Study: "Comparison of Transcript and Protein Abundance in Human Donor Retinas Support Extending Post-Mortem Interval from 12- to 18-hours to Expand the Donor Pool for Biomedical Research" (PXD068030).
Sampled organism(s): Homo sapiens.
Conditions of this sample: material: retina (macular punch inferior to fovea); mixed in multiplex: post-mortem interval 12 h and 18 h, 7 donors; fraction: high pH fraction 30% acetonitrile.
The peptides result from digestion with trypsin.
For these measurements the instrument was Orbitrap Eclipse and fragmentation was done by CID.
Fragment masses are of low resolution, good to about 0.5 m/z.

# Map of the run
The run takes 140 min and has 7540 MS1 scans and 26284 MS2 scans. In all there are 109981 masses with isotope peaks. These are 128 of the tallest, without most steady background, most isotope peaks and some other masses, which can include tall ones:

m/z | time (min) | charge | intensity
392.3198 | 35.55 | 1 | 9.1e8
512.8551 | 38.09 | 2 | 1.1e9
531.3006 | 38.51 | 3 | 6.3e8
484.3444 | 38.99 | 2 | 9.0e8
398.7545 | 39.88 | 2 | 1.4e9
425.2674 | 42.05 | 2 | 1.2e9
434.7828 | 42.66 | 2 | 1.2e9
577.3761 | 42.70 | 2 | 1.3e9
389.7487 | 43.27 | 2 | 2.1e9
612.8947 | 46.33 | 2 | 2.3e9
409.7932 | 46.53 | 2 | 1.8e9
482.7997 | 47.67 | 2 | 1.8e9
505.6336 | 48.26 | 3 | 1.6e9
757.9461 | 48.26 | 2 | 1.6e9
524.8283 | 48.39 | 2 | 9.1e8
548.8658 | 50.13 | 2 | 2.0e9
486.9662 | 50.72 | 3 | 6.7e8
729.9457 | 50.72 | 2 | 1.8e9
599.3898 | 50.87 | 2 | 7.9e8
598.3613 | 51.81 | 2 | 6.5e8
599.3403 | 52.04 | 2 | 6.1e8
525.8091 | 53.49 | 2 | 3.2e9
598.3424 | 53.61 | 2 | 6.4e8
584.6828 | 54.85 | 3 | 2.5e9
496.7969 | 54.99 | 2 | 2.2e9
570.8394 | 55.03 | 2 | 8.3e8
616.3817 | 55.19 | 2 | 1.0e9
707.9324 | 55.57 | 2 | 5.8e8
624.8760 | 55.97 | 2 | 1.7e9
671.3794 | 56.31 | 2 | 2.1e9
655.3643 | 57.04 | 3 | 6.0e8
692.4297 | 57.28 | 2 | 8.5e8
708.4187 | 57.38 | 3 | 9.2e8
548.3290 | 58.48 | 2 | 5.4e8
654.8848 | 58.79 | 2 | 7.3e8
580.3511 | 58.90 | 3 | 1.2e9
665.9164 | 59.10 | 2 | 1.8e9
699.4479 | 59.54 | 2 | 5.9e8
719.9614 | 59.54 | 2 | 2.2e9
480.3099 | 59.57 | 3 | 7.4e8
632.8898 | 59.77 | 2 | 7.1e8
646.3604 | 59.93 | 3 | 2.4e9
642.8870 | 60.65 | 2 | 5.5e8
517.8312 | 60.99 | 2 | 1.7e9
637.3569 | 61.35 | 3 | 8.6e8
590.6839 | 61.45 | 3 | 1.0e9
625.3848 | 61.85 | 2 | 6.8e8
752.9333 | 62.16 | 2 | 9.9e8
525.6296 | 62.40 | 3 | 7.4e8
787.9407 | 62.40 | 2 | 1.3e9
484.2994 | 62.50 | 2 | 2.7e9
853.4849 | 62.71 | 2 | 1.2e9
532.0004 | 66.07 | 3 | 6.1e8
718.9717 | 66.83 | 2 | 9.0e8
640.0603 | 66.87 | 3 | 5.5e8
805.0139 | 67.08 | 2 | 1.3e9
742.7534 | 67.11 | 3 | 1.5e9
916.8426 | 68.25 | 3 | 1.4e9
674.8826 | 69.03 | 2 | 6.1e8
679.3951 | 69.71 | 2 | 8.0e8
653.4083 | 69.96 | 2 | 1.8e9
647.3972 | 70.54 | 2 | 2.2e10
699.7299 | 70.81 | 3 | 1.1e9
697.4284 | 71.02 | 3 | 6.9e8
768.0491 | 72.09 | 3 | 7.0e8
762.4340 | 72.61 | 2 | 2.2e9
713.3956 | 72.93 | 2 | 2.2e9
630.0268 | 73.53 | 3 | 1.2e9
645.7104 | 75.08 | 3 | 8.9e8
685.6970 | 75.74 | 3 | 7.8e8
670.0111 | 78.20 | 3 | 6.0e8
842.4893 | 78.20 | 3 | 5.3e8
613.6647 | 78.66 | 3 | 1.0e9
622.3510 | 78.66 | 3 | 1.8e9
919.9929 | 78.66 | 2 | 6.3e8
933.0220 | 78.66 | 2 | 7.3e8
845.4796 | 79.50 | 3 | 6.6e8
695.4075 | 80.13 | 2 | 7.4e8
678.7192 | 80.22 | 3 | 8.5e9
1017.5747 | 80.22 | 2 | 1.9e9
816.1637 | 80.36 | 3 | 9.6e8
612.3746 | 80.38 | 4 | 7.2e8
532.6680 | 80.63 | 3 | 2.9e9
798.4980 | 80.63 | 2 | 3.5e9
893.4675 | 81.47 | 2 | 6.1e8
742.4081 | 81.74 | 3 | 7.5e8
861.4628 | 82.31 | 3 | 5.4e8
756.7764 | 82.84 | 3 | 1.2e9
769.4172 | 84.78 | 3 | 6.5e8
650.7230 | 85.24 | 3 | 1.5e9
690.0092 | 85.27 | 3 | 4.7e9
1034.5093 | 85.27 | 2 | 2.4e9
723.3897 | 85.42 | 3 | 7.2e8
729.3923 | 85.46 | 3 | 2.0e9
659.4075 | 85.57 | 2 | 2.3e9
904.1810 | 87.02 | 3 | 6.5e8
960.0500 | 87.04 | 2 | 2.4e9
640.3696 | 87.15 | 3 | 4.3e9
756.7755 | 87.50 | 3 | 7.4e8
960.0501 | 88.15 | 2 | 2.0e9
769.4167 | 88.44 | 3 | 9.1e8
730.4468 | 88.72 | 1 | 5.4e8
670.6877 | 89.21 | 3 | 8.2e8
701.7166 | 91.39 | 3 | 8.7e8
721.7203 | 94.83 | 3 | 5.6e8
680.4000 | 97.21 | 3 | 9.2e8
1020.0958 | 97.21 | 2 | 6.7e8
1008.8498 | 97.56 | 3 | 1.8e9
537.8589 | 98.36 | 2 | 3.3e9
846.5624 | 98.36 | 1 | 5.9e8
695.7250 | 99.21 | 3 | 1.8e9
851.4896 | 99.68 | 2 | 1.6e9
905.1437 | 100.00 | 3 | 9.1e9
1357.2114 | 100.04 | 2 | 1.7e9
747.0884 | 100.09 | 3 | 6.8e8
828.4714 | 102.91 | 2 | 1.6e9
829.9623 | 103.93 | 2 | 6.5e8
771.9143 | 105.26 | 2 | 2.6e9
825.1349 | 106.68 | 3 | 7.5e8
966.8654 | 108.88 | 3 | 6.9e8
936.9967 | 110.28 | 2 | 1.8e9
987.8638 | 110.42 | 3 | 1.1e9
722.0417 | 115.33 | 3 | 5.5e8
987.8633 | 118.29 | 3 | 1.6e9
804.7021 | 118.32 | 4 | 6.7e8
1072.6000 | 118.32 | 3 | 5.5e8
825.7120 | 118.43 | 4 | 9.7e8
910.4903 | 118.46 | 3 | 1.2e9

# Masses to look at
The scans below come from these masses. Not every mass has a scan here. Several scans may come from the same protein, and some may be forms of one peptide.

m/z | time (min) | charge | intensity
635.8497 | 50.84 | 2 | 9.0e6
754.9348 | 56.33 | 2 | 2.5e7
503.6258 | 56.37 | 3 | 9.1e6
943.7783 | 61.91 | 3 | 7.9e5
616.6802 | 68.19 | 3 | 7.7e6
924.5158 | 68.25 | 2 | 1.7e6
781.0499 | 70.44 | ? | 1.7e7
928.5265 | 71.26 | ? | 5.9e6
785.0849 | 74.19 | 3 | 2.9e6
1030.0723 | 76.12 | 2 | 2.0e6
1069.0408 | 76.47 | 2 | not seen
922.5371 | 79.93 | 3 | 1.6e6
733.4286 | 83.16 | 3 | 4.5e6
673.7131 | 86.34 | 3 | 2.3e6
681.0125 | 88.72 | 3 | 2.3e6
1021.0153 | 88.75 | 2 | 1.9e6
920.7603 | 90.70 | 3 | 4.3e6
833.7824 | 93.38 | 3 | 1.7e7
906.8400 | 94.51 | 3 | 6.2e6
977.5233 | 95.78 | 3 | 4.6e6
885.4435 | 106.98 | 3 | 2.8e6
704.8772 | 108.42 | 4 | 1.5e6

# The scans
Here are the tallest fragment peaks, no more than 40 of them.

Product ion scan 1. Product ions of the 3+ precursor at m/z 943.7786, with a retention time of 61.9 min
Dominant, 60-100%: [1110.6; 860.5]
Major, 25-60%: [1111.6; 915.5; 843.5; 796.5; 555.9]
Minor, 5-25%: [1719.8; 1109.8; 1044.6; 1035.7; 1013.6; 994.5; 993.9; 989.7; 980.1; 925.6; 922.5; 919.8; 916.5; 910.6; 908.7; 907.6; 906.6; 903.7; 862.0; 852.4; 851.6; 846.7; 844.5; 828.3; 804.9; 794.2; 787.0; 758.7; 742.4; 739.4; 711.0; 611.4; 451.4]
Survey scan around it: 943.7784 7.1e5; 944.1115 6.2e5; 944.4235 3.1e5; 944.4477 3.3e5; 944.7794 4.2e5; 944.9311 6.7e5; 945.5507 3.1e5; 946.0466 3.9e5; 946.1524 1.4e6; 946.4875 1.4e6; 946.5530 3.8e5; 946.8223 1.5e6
Peaks accounted for: 451.4 (y1), 611.4 (y2), 742.4 (y3), 843.5 (y4), 1013.6 (y6), 1110.6 (y7), 555.9 (y7²⁺), 787.0 (y11²⁺), 922.5 (b5), 711.0 (b9²⁺), 739.4 (b10²⁺), 796.5 (b11²⁺), 1719.8 (b12), 860.5 (b12²⁺), 908.7 (b13²⁺), 993.9 (b15²⁺), 1044.6 (b16²⁺), 1109.8 (b17²⁺), 851.6 (b12-H2O²⁺), 1035.7 (b16-H2O²⁺), 844.5 (y4 M+1), 1111.6 (y7 M+1)
Assignment: (+304.21)-MHSM(+15.99)N(+0.98)GFMYGNQPGLTMC(+57.02)K(+304.21) (60%); (+304.21)-M(+15.99)HSMN(+0.98)GFMYGNQPGLTMC(+57.02)K(+304.21) (40%)

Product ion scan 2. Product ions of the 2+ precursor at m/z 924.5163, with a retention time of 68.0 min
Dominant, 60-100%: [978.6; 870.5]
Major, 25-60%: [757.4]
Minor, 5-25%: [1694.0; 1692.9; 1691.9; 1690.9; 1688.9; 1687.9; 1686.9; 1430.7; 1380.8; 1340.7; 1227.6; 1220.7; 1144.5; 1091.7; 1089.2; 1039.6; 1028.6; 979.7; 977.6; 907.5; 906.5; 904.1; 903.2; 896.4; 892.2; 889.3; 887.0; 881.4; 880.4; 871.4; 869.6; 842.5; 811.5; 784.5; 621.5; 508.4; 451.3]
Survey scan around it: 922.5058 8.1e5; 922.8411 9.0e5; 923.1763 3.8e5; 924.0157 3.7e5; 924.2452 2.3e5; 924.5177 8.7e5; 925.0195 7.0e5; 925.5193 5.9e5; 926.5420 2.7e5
Peaks accounted for: 451.3 (y1), 508.4 (y2), 621.5 (y3), 784.5 (y4), 881.4 (y5), 978.6 (y6), 1091.7 (y7), 1220.7 (y8), 1380.8 (y9), 757.4 (b3), 870.5 (b4), 1227.6 (b7), 1340.7 (b8), 842.5 (a4), 871.4 (b4 M+1), 979.7 (y6 M+1)
Assignment: (+304.21)-YC(+57.02)ELPPYLGK(+304.21) (99%)

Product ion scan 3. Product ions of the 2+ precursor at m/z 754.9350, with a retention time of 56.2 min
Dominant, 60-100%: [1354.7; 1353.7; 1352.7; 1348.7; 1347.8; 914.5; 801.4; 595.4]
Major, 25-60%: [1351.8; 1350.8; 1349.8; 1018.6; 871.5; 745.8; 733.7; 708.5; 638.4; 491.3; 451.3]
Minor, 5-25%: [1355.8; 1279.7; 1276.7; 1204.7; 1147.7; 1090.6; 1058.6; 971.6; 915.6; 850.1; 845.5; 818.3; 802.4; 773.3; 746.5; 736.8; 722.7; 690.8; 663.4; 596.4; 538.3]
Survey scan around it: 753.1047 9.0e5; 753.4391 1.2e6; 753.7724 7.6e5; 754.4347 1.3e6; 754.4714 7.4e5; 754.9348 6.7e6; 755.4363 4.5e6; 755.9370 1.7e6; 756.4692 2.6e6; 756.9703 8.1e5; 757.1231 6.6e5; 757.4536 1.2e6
Peaks accounted for: 451.3 (y1), 538.3 (y2), 595.4 (y3), 708.5 (y4), 871.5 (y5), 1018.6 (y6), 1147.7 (y7), 491.3 (b2), 638.4 (b3), 801.4 (b4), 914.5 (b5), 971.6 (b6), 1058.6 (b7), 745.8 (p-H2O²⁺), 596.4 (y3 M+1), 802.4 (b4 M+1), 915.6 (b5 M+1)
Assignment: (+304.21)-GEFYIGSK(+304.21) (99%)

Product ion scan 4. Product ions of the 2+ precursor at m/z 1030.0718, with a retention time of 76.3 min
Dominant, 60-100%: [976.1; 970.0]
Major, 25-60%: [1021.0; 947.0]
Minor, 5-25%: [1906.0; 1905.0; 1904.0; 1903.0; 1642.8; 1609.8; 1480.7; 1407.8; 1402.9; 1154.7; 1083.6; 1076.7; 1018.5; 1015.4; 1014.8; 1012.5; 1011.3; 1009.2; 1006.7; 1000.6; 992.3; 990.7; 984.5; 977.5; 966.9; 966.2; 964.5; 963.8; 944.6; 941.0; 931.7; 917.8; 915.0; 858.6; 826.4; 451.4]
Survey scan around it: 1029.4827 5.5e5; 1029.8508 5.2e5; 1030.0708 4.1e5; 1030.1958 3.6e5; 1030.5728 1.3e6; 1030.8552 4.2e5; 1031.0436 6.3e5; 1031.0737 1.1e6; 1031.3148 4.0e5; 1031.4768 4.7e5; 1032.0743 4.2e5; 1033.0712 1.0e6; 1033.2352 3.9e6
Peaks accounted for: 451.4 (y1), 1000.6 (y5), 1021.0 (p-H2O²⁺)
Assignment: (+304.21)-IWVLNEEQEYK(+304.21) (40%); (+304.21)-IRENRPPGTFHQFR (10%)

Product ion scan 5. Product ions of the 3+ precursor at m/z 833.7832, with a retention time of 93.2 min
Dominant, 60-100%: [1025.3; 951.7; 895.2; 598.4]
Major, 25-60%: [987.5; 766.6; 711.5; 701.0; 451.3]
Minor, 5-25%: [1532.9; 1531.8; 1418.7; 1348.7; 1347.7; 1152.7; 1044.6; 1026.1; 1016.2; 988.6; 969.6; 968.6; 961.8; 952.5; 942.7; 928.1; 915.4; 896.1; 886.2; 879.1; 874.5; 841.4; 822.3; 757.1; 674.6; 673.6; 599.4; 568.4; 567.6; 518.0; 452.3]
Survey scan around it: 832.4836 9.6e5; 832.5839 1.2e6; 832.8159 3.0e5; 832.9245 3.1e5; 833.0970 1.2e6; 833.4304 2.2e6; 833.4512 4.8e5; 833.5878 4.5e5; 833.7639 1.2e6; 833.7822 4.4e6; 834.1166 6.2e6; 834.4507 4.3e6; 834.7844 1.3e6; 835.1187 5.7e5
Peaks accounted for: 451.3 (y1), 598.4 (y2), 711.5 (y3), 968.6 (y5), 1152.7 (y7), 757.1 (y11²⁺), 874.5 (b5), 987.5 (b6), 1044.6 (b7), 1347.7 (b10), 674.6 (b10²⁺), 1418.7 (b11), 1531.8 (b12), 766.6 (b12²⁺), 895.2 (b14²⁺), 951.7 (b15²⁺), 1025.3 (b16²⁺), 701.0 (b11-H2O²⁺), 886.2 (b14-H2O²⁺), 942.7 (b15-H2O²⁺), 1016.2 (b16-H2O²⁺ or y16-NH3²⁺), 599.4 (y2 M+1), 969.6 (y5 M+1), 988.6 (b6 M+1), 1348.7 (b10 M+1), 1532.9 (b12 M+1)
Assignment: (+304.21)-M(+15.99)SSTFIGN(+0.98)STAIQELFK(+304.21) (95%)

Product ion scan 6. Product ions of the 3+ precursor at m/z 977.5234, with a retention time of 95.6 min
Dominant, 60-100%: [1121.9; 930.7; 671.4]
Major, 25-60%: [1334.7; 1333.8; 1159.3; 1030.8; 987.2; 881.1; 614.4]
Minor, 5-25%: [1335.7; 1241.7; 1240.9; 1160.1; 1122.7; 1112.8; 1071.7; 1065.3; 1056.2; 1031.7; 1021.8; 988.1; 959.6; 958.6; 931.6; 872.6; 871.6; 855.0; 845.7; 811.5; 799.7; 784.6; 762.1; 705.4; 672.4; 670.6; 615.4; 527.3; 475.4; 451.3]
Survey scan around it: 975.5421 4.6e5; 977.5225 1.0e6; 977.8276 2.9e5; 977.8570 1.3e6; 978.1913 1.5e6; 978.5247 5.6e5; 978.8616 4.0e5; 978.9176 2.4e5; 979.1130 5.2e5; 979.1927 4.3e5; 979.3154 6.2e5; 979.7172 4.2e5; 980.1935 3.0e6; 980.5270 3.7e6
Peaks accounted for: 451.3 (y1), 614.4 (y2), 671.4 (y3), 784.6 (y4), 871.6 (y5), 958.6 (y6), 1071.7 (y7), 799.7 (y12²⁺), 475.4 (b2), 845.7 (b6), 1333.8 (b10), 881.1 (b14²⁺), 930.7 (b15²⁺), 987.2 (b16²⁺), 1030.8 (b17²⁺), 1159.3 (b20²⁺), 1240.9 (b21²⁺), 1021.8 (b17-H2O²⁺), 1065.3 (b18-H2O²⁺), 1121.9 (b19-H2O²⁺), 615.4 (y2 M+1), 672.4 (y3 M+1), 872.6 (y5 M+1), 959.6 (y6 M+1), 1334.7 (b10 M+1)
Assignment: (+304.21)-AVPTGDMEDLPC(+57.02)GLVLSSIGYK(+304.21) (99%)

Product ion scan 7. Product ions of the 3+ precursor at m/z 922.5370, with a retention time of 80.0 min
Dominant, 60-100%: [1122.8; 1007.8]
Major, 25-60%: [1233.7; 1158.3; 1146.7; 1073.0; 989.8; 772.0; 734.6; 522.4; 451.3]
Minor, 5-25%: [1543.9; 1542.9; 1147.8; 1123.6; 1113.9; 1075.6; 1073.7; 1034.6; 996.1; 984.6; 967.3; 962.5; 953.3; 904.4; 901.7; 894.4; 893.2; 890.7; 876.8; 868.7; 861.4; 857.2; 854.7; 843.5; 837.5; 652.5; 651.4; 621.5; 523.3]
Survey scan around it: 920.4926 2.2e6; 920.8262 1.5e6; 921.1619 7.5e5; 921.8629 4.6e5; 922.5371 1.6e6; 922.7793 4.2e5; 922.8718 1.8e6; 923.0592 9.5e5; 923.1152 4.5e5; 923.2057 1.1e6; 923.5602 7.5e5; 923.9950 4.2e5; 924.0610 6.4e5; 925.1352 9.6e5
Peaks accounted for: 451.3 (y1), 522.4 (y2), 621.5 (y3), 734.6 (y4), 962.5 (b6), 1075.6 (b7), 1146.7 (b8), 1233.7 (b9), 1542.9 (b12), 772.0 (b12²⁺), 967.3 (b16²⁺), 1073.0 (b18²⁺), 1122.8 (b19²⁺), 1158.3 (b20²⁺), 857.2 (b14-H2O²⁺), 1113.9 (b19-H2O²⁺), 837.5 (y14-NH3²⁺ or y14-H2O²⁺), 523.3 (y2 M+1), 1147.8 (b8 M+1), 1543.9 (b12 M+1)
Assignment: (+304.21)-NSQTNIIASPLVSTDSVLVAK(+304.21) (90%)

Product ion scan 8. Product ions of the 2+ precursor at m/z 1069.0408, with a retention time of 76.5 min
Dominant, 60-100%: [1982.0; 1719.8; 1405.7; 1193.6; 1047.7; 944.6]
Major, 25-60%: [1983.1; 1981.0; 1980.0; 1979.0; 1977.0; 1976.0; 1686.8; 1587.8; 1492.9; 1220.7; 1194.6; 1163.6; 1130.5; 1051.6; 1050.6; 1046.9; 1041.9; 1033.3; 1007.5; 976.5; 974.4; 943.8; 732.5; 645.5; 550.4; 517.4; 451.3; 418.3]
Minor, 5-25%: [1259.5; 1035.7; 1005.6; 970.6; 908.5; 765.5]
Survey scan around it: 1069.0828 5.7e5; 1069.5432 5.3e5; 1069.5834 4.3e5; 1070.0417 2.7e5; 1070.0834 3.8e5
Peaks accounted for: 974.4 (y8), 1130.5 (y10), 1719.8 (y15), 418.3 (b1), 908.5 (b5), 1007.5 (b6), 1163.6 (b8)
Assignment: (+304.21)-LAC(+57.02)C(+57.02)VVGVC(+57.02)GPGLWER (90%)

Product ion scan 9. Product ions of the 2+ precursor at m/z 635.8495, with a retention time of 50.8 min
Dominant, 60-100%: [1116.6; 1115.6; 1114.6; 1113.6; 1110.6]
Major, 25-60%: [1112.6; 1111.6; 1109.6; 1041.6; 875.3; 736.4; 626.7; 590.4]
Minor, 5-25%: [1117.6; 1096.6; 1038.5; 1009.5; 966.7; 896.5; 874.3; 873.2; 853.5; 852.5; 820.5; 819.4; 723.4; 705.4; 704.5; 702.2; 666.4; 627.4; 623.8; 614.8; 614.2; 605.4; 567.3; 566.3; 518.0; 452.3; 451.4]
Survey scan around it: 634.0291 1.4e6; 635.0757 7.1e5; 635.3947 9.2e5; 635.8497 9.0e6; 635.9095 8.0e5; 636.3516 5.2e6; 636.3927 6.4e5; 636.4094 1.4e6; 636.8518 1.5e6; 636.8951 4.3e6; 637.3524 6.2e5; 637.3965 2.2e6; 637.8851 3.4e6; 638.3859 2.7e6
Peaks accounted for: 705.4 (y6), 819.4 (y7), 452.3 (b1), 566.3 (b2), 736.4 (b4), 896.5 (b5), 1009.5 (b6), 1096.6 (b7), 626.7 (p-H2O²⁺), 820.5 (y7 M+1)
Assignment: (+304.21)-FNAVC(+57.02)LSR (98%)

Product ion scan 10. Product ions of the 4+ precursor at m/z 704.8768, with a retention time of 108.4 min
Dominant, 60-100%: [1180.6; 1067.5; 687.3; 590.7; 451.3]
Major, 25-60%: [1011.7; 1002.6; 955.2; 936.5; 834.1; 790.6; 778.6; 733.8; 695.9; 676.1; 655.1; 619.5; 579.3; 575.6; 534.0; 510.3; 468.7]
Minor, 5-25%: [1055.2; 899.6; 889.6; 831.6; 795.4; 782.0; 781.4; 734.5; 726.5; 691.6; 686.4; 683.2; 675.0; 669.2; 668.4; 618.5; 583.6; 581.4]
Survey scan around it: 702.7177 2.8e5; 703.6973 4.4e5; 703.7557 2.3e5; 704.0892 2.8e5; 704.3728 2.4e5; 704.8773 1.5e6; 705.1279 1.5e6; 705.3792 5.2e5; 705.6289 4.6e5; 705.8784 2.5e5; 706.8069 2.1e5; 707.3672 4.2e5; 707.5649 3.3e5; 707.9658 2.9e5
Peaks accounted for: 451.3 (y1), 579.3 (y2), 795.4 (y4), 676.1 (y9²⁺), 726.5 (y10²⁺), 834.1 (y12²⁺), 899.6 (y13²⁺), 683.2 (b10²⁺), 733.8 (b11²⁺), 1011.7 (b16²⁺), 1055.2 (b17²⁺), 889.6 (b14-H2O²⁺), 619.5 (y8²⁺ or b9²⁺), 781.4 (b12-H2O²⁺ or y11-H2O²⁺), 790.6 (y11²⁺ or b12²⁺), 955.2 (b15²⁺ or y14-H2O²⁺), 1002.6 (b16-H2O²⁺ or b7-NH3)
Assignment: (+304.21)-AAQSLDEMSQTITDLLSEQK(+304.21) (99%)

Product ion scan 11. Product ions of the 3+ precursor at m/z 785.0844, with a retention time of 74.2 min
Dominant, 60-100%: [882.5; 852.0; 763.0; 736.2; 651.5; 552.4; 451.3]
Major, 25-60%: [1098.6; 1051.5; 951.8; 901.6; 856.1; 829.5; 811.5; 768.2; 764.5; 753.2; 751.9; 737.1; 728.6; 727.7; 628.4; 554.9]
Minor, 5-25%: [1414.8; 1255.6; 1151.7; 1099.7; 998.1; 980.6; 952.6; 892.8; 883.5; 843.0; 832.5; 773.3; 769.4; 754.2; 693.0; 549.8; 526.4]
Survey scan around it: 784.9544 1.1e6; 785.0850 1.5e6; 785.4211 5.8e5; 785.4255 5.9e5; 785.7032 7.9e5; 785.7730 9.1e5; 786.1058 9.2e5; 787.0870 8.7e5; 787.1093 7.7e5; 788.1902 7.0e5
Peaks accounted for: 451.3 (y1), 552.4 (y2), 651.5 (y3), 811.5 (y4), 882.5 (y5), 1098.6 (y7), 549.8 (y7²⁺), 751.9 (y11²⁺), 764.5 (b5), 980.6 (b7), 1051.5 (b8), 526.4 (b8²⁺), 554.9 (b9²⁺), 1255.6 (b10), 628.4 (b10²⁺), 736.2 (b12²⁺), 901.6 (b15²⁺), 951.8 (b16²⁺), 727.7 (b12-H2O²⁺), 763.0 (b13-H2O²⁺), 843.0 (b14-H2O²⁺ or y13-H2O²⁺), 852.0 (y13²⁺ or b14²⁺), 883.5 (y5 M+1), 1099.7 (y7 M+1)
Assignment: (+304.21)-AAFGLSEAGFN(+0.98)TAC(+57.02)VTK(+304.21) (95%)

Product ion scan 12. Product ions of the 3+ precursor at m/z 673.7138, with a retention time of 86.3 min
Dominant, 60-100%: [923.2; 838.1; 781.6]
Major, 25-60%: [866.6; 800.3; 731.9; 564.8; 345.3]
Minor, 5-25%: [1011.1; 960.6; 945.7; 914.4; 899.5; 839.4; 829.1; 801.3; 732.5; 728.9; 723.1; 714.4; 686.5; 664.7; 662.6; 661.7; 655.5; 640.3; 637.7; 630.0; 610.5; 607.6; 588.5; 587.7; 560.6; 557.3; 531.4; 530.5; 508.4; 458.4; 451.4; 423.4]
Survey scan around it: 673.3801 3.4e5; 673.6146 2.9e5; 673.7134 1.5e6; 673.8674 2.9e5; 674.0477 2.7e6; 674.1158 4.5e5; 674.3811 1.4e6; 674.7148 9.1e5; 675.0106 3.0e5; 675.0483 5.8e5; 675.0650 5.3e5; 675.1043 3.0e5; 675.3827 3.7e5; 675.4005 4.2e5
Peaks accounted for: 345.3 (y3), 458.4 (y4), 557.3 (y5), 686.5 (y6), 800.3 (y7), 899.5 (y8), 530.5 (y9²⁺), 531.4 (b2), 732.5 (b4), 960.6 (b6), 610.5 (b8²⁺), 731.9 (b10²⁺), 781.6 (b11²⁺), 838.1 (b12²⁺), 866.6 (b13²⁺), 923.2 (b14²⁺), 723.1 (b10-H2O²⁺), 829.1 (b12-H2O²⁺), 801.3 (y7 M+1)
Assignment: (+304.21)-IISNLDC(+57.02)VNEVIGIR (99%)

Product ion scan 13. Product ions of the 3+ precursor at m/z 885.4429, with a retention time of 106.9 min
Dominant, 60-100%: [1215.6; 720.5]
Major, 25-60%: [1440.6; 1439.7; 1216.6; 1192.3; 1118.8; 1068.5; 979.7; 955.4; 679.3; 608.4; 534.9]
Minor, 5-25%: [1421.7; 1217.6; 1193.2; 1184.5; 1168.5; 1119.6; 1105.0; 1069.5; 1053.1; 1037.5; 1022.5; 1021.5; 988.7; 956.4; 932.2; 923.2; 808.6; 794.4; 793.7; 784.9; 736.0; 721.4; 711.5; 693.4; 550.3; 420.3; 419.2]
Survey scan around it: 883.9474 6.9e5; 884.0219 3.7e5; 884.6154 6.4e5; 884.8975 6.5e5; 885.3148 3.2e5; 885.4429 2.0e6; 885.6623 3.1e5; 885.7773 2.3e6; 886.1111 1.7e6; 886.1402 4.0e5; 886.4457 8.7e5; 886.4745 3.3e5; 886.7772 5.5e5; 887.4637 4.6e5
Peaks accounted for: 419.2 (y3), 550.3 (y4), 679.3 (y5), 1021.5 (y8), 1184.5 (y9), 1439.7 (y12), 720.5 (y12²⁺), 793.7 (y13²⁺), 693.4 (b4), 955.4 (b6), 1068.5 (b7), 534.9 (b7²⁺), 1215.6 (b8), 608.4 (b8²⁺), 736.0 (b11²⁺), 932.2 (b14²⁺), 988.7 (b15²⁺), 1053.1 (b16²⁺), 1118.8 (b17²⁺), 1192.3 (b18²⁺), 1421.7 (y12-H2O), 711.5 (y12-H2O²⁺), 784.9 (y13-H2O²⁺), 808.6 (b12-H2O²⁺), 923.2 (b14-H2O²⁺), 979.7 (b15-H2O²⁺), 420.3 (y3 M+1), 956.4 (b6 M+1), 1022.5 (y8 M+1), 1069.5 (b7 M+1), 1216.6 (b8 M+1), 1440.6 (y12 M+1)
Assignment: (+304.21)-SSDVFDIFPGTYQTLEMFPR (90%)

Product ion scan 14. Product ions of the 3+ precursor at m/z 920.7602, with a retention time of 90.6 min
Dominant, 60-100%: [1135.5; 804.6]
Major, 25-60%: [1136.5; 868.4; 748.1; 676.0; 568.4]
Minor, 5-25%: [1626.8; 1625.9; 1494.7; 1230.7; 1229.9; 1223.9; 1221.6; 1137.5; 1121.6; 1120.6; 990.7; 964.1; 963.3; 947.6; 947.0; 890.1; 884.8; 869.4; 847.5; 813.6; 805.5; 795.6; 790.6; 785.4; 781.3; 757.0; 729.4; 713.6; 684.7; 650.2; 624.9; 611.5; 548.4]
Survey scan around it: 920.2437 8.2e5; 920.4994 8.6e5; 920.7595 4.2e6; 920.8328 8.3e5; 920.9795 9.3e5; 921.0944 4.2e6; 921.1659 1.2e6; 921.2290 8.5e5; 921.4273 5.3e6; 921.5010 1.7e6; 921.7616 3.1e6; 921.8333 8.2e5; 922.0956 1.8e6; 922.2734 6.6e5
Peaks accounted for: 650.2 (y5), 781.3 (y6), 868.4 (y7), 1135.5 (y10), 568.4 (y10²⁺), 624.9 (y11²⁺), 785.4 (b4), 1120.6 (b7), 1221.6 (b8), 611.5 (b8²⁺), 713.6 (b10²⁺), 757.0 (b11²⁺), 1625.9 (b12), 813.6 (b12²⁺), 947.0 (b15²⁺), 990.7 (b16²⁺), 1494.7 (b11-H2O), 748.1 (b11-H2O²⁺), 804.6 (b12-H2O²⁺), 869.4 (y7 M+1), 1121.6 (b7 M+1), 1136.5 (y10 M+1), 1626.8 (b12 M+1)
Assignment: (+304.21)-MYSVN(+0.98)GYTFGSLPGLSMC(+57.02)AEDR (85%)

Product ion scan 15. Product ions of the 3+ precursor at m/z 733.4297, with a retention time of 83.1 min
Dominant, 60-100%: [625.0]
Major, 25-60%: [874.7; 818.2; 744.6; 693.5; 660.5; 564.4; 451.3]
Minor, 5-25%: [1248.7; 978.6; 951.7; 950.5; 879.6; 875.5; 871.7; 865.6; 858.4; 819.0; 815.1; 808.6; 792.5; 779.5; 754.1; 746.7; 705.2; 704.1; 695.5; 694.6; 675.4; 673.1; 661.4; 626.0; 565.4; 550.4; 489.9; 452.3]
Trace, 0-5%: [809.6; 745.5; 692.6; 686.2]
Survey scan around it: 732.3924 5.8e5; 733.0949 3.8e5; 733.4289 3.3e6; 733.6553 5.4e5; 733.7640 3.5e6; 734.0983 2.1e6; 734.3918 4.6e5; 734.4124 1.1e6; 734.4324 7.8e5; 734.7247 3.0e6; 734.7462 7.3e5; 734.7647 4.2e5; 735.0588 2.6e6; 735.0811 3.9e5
Peaks accounted for: 451.3 (y1), 564.4 (y2), 693.5 (y3), 792.5 (y4), 879.6 (y5), 808.6 (b5), 978.6 (b7), 1248.7 (b10), 625.0 (b10²⁺), 660.5 (b11²⁺), 704.1 (b12²⁺), 818.2 (b14²⁺), 874.7 (b15²⁺), 675.4 (y3-H2O), 744.6 (b13-H2O²⁺), 950.5 (y6 or a7), 452.3 (y1 M+1), 565.4 (y2 M+1), 694.6 (y3 M+1)
Assignment: (+304.21)-GAVFEGLGNVASVELK(+304.21) (99%)

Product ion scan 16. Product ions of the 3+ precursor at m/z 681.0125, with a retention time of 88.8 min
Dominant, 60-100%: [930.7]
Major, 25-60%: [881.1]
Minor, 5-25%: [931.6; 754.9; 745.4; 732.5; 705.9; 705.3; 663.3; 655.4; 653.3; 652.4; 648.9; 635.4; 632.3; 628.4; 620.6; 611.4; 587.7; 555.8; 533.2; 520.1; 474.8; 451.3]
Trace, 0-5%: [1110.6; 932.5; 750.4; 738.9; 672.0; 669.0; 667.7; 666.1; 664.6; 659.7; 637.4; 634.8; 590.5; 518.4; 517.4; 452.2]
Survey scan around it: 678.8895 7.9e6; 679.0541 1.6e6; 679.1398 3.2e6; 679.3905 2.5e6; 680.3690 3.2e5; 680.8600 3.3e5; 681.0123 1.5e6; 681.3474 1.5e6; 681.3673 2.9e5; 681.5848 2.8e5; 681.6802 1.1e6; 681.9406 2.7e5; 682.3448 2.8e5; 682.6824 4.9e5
Peaks accounted for: 533.2 (y4), 632.3 (y5), 745.4 (y6), 655.4 (y10²⁺), 732.5 (b4), 1110.6 (b7), 555.8 (b7²⁺), 648.9 (b8²⁺), 705.3 (b9²⁺), 754.9 (b10²⁺), 881.1 (b12²⁺), 930.7 (b13²⁺)
Assignment: (+304.21)-LNSLC(+57.02)M(+15.99)AWLVDHVY (99%)

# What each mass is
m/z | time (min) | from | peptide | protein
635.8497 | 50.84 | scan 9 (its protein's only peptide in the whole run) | (+304.21)-FNAVC(+57.02)LSR | AGRN (rests on one peptide)
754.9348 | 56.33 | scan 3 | (+304.21)-GEFYIGSK(+304.21) | CP
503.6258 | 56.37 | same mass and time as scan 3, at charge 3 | (+304.21)-GEFYIGSK(+304.21) | CP
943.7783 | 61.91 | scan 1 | (+304.21)-MHSM(+15.99)N(+0.98)GFMYGNQPGLTMC(+57.02)K(+304.21) (site uncertain) | CP
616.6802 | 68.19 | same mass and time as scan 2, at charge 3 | (+304.21)-YC(+57.02)ELPPYLGK(+304.21) | GDPD1
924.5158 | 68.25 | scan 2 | (+304.21)-YC(+57.02)ELPPYLGK(+304.21) | GDPD1
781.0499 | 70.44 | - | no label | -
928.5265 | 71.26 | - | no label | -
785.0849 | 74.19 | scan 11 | (+304.21)-AAFGLSEAGFN(+0.98)TAC(+57.02)VTK(+304.21) | SDHA
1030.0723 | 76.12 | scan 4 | (+304.21)-IWVLNEEQEYK(+304.21) (only a guess) | GDPD1, if the peptide is right
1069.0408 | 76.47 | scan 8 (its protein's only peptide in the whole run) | (+304.21)-LAC(+57.02)C(+57.02)VVGVC(+57.02)GPGLWER | SOD3 (rests on one peptide)
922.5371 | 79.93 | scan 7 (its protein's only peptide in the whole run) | (+304.21)-NSQTNIIASPLVSTDSVLVAK(+304.21) | GPRASP1 (rests on one peptide)
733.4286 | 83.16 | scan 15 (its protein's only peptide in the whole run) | (+304.21)-GAVFEGLGNVASVELK(+304.21) | C17orf75 (rests on one peptide)
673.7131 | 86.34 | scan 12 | (+304.21)-IISNLDC(+57.02)VNEVIGIR | PPP2R1A (or a close relative)
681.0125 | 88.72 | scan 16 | (+304.21)-LNSLC(+57.02)M(+15.99)AWLVDHVY | PPP2R1A (or a close relative)
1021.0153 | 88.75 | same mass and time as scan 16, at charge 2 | (+304.21)-LNSLC(+57.02)M(+15.99)AWLVDHVY | PPP2R1A (or a close relative)
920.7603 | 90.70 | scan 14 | (+304.21)-MYSVN(+0.98)GYTFGSLPGLSMC(+57.02)AEDR | CP
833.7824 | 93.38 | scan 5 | (+304.21)-M(+15.99)SSTFIGN(+0.98)STAIQELFK(+304.21) | TUBB3
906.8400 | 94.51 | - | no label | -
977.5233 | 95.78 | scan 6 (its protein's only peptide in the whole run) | (+304.21)-AVPTGDMEDLPC(+57.02)GLVLSSIGYK(+304.21) | FDXR (rests on one peptide)
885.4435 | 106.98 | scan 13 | (+304.21)-SSDVFDIFPGTYQTLEMFPR | CP
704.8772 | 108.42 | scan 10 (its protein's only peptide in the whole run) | (+304.21)-AAQSLDEMSQTITDLLSEQK(+304.21) | RB1CC1 (rests on one peptide)

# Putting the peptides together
- Scans 1, 3, 13 and 14: 4 peptides of Ceruloplasmin (CP, P00450). These scans cover residues 259-280, 620-638, 771-778 and 1012-1031 of its 1065 residues.
- Scans 12 and 16: 2 peptides of Serine/threonine-protein phosphatase 2A 65 kDa regulatory subunit A alpha isoform (PPP2R1A, P30153). These scans cover residues 384-398 and 443-456 of its 589 residues. Each could also come from a close relative.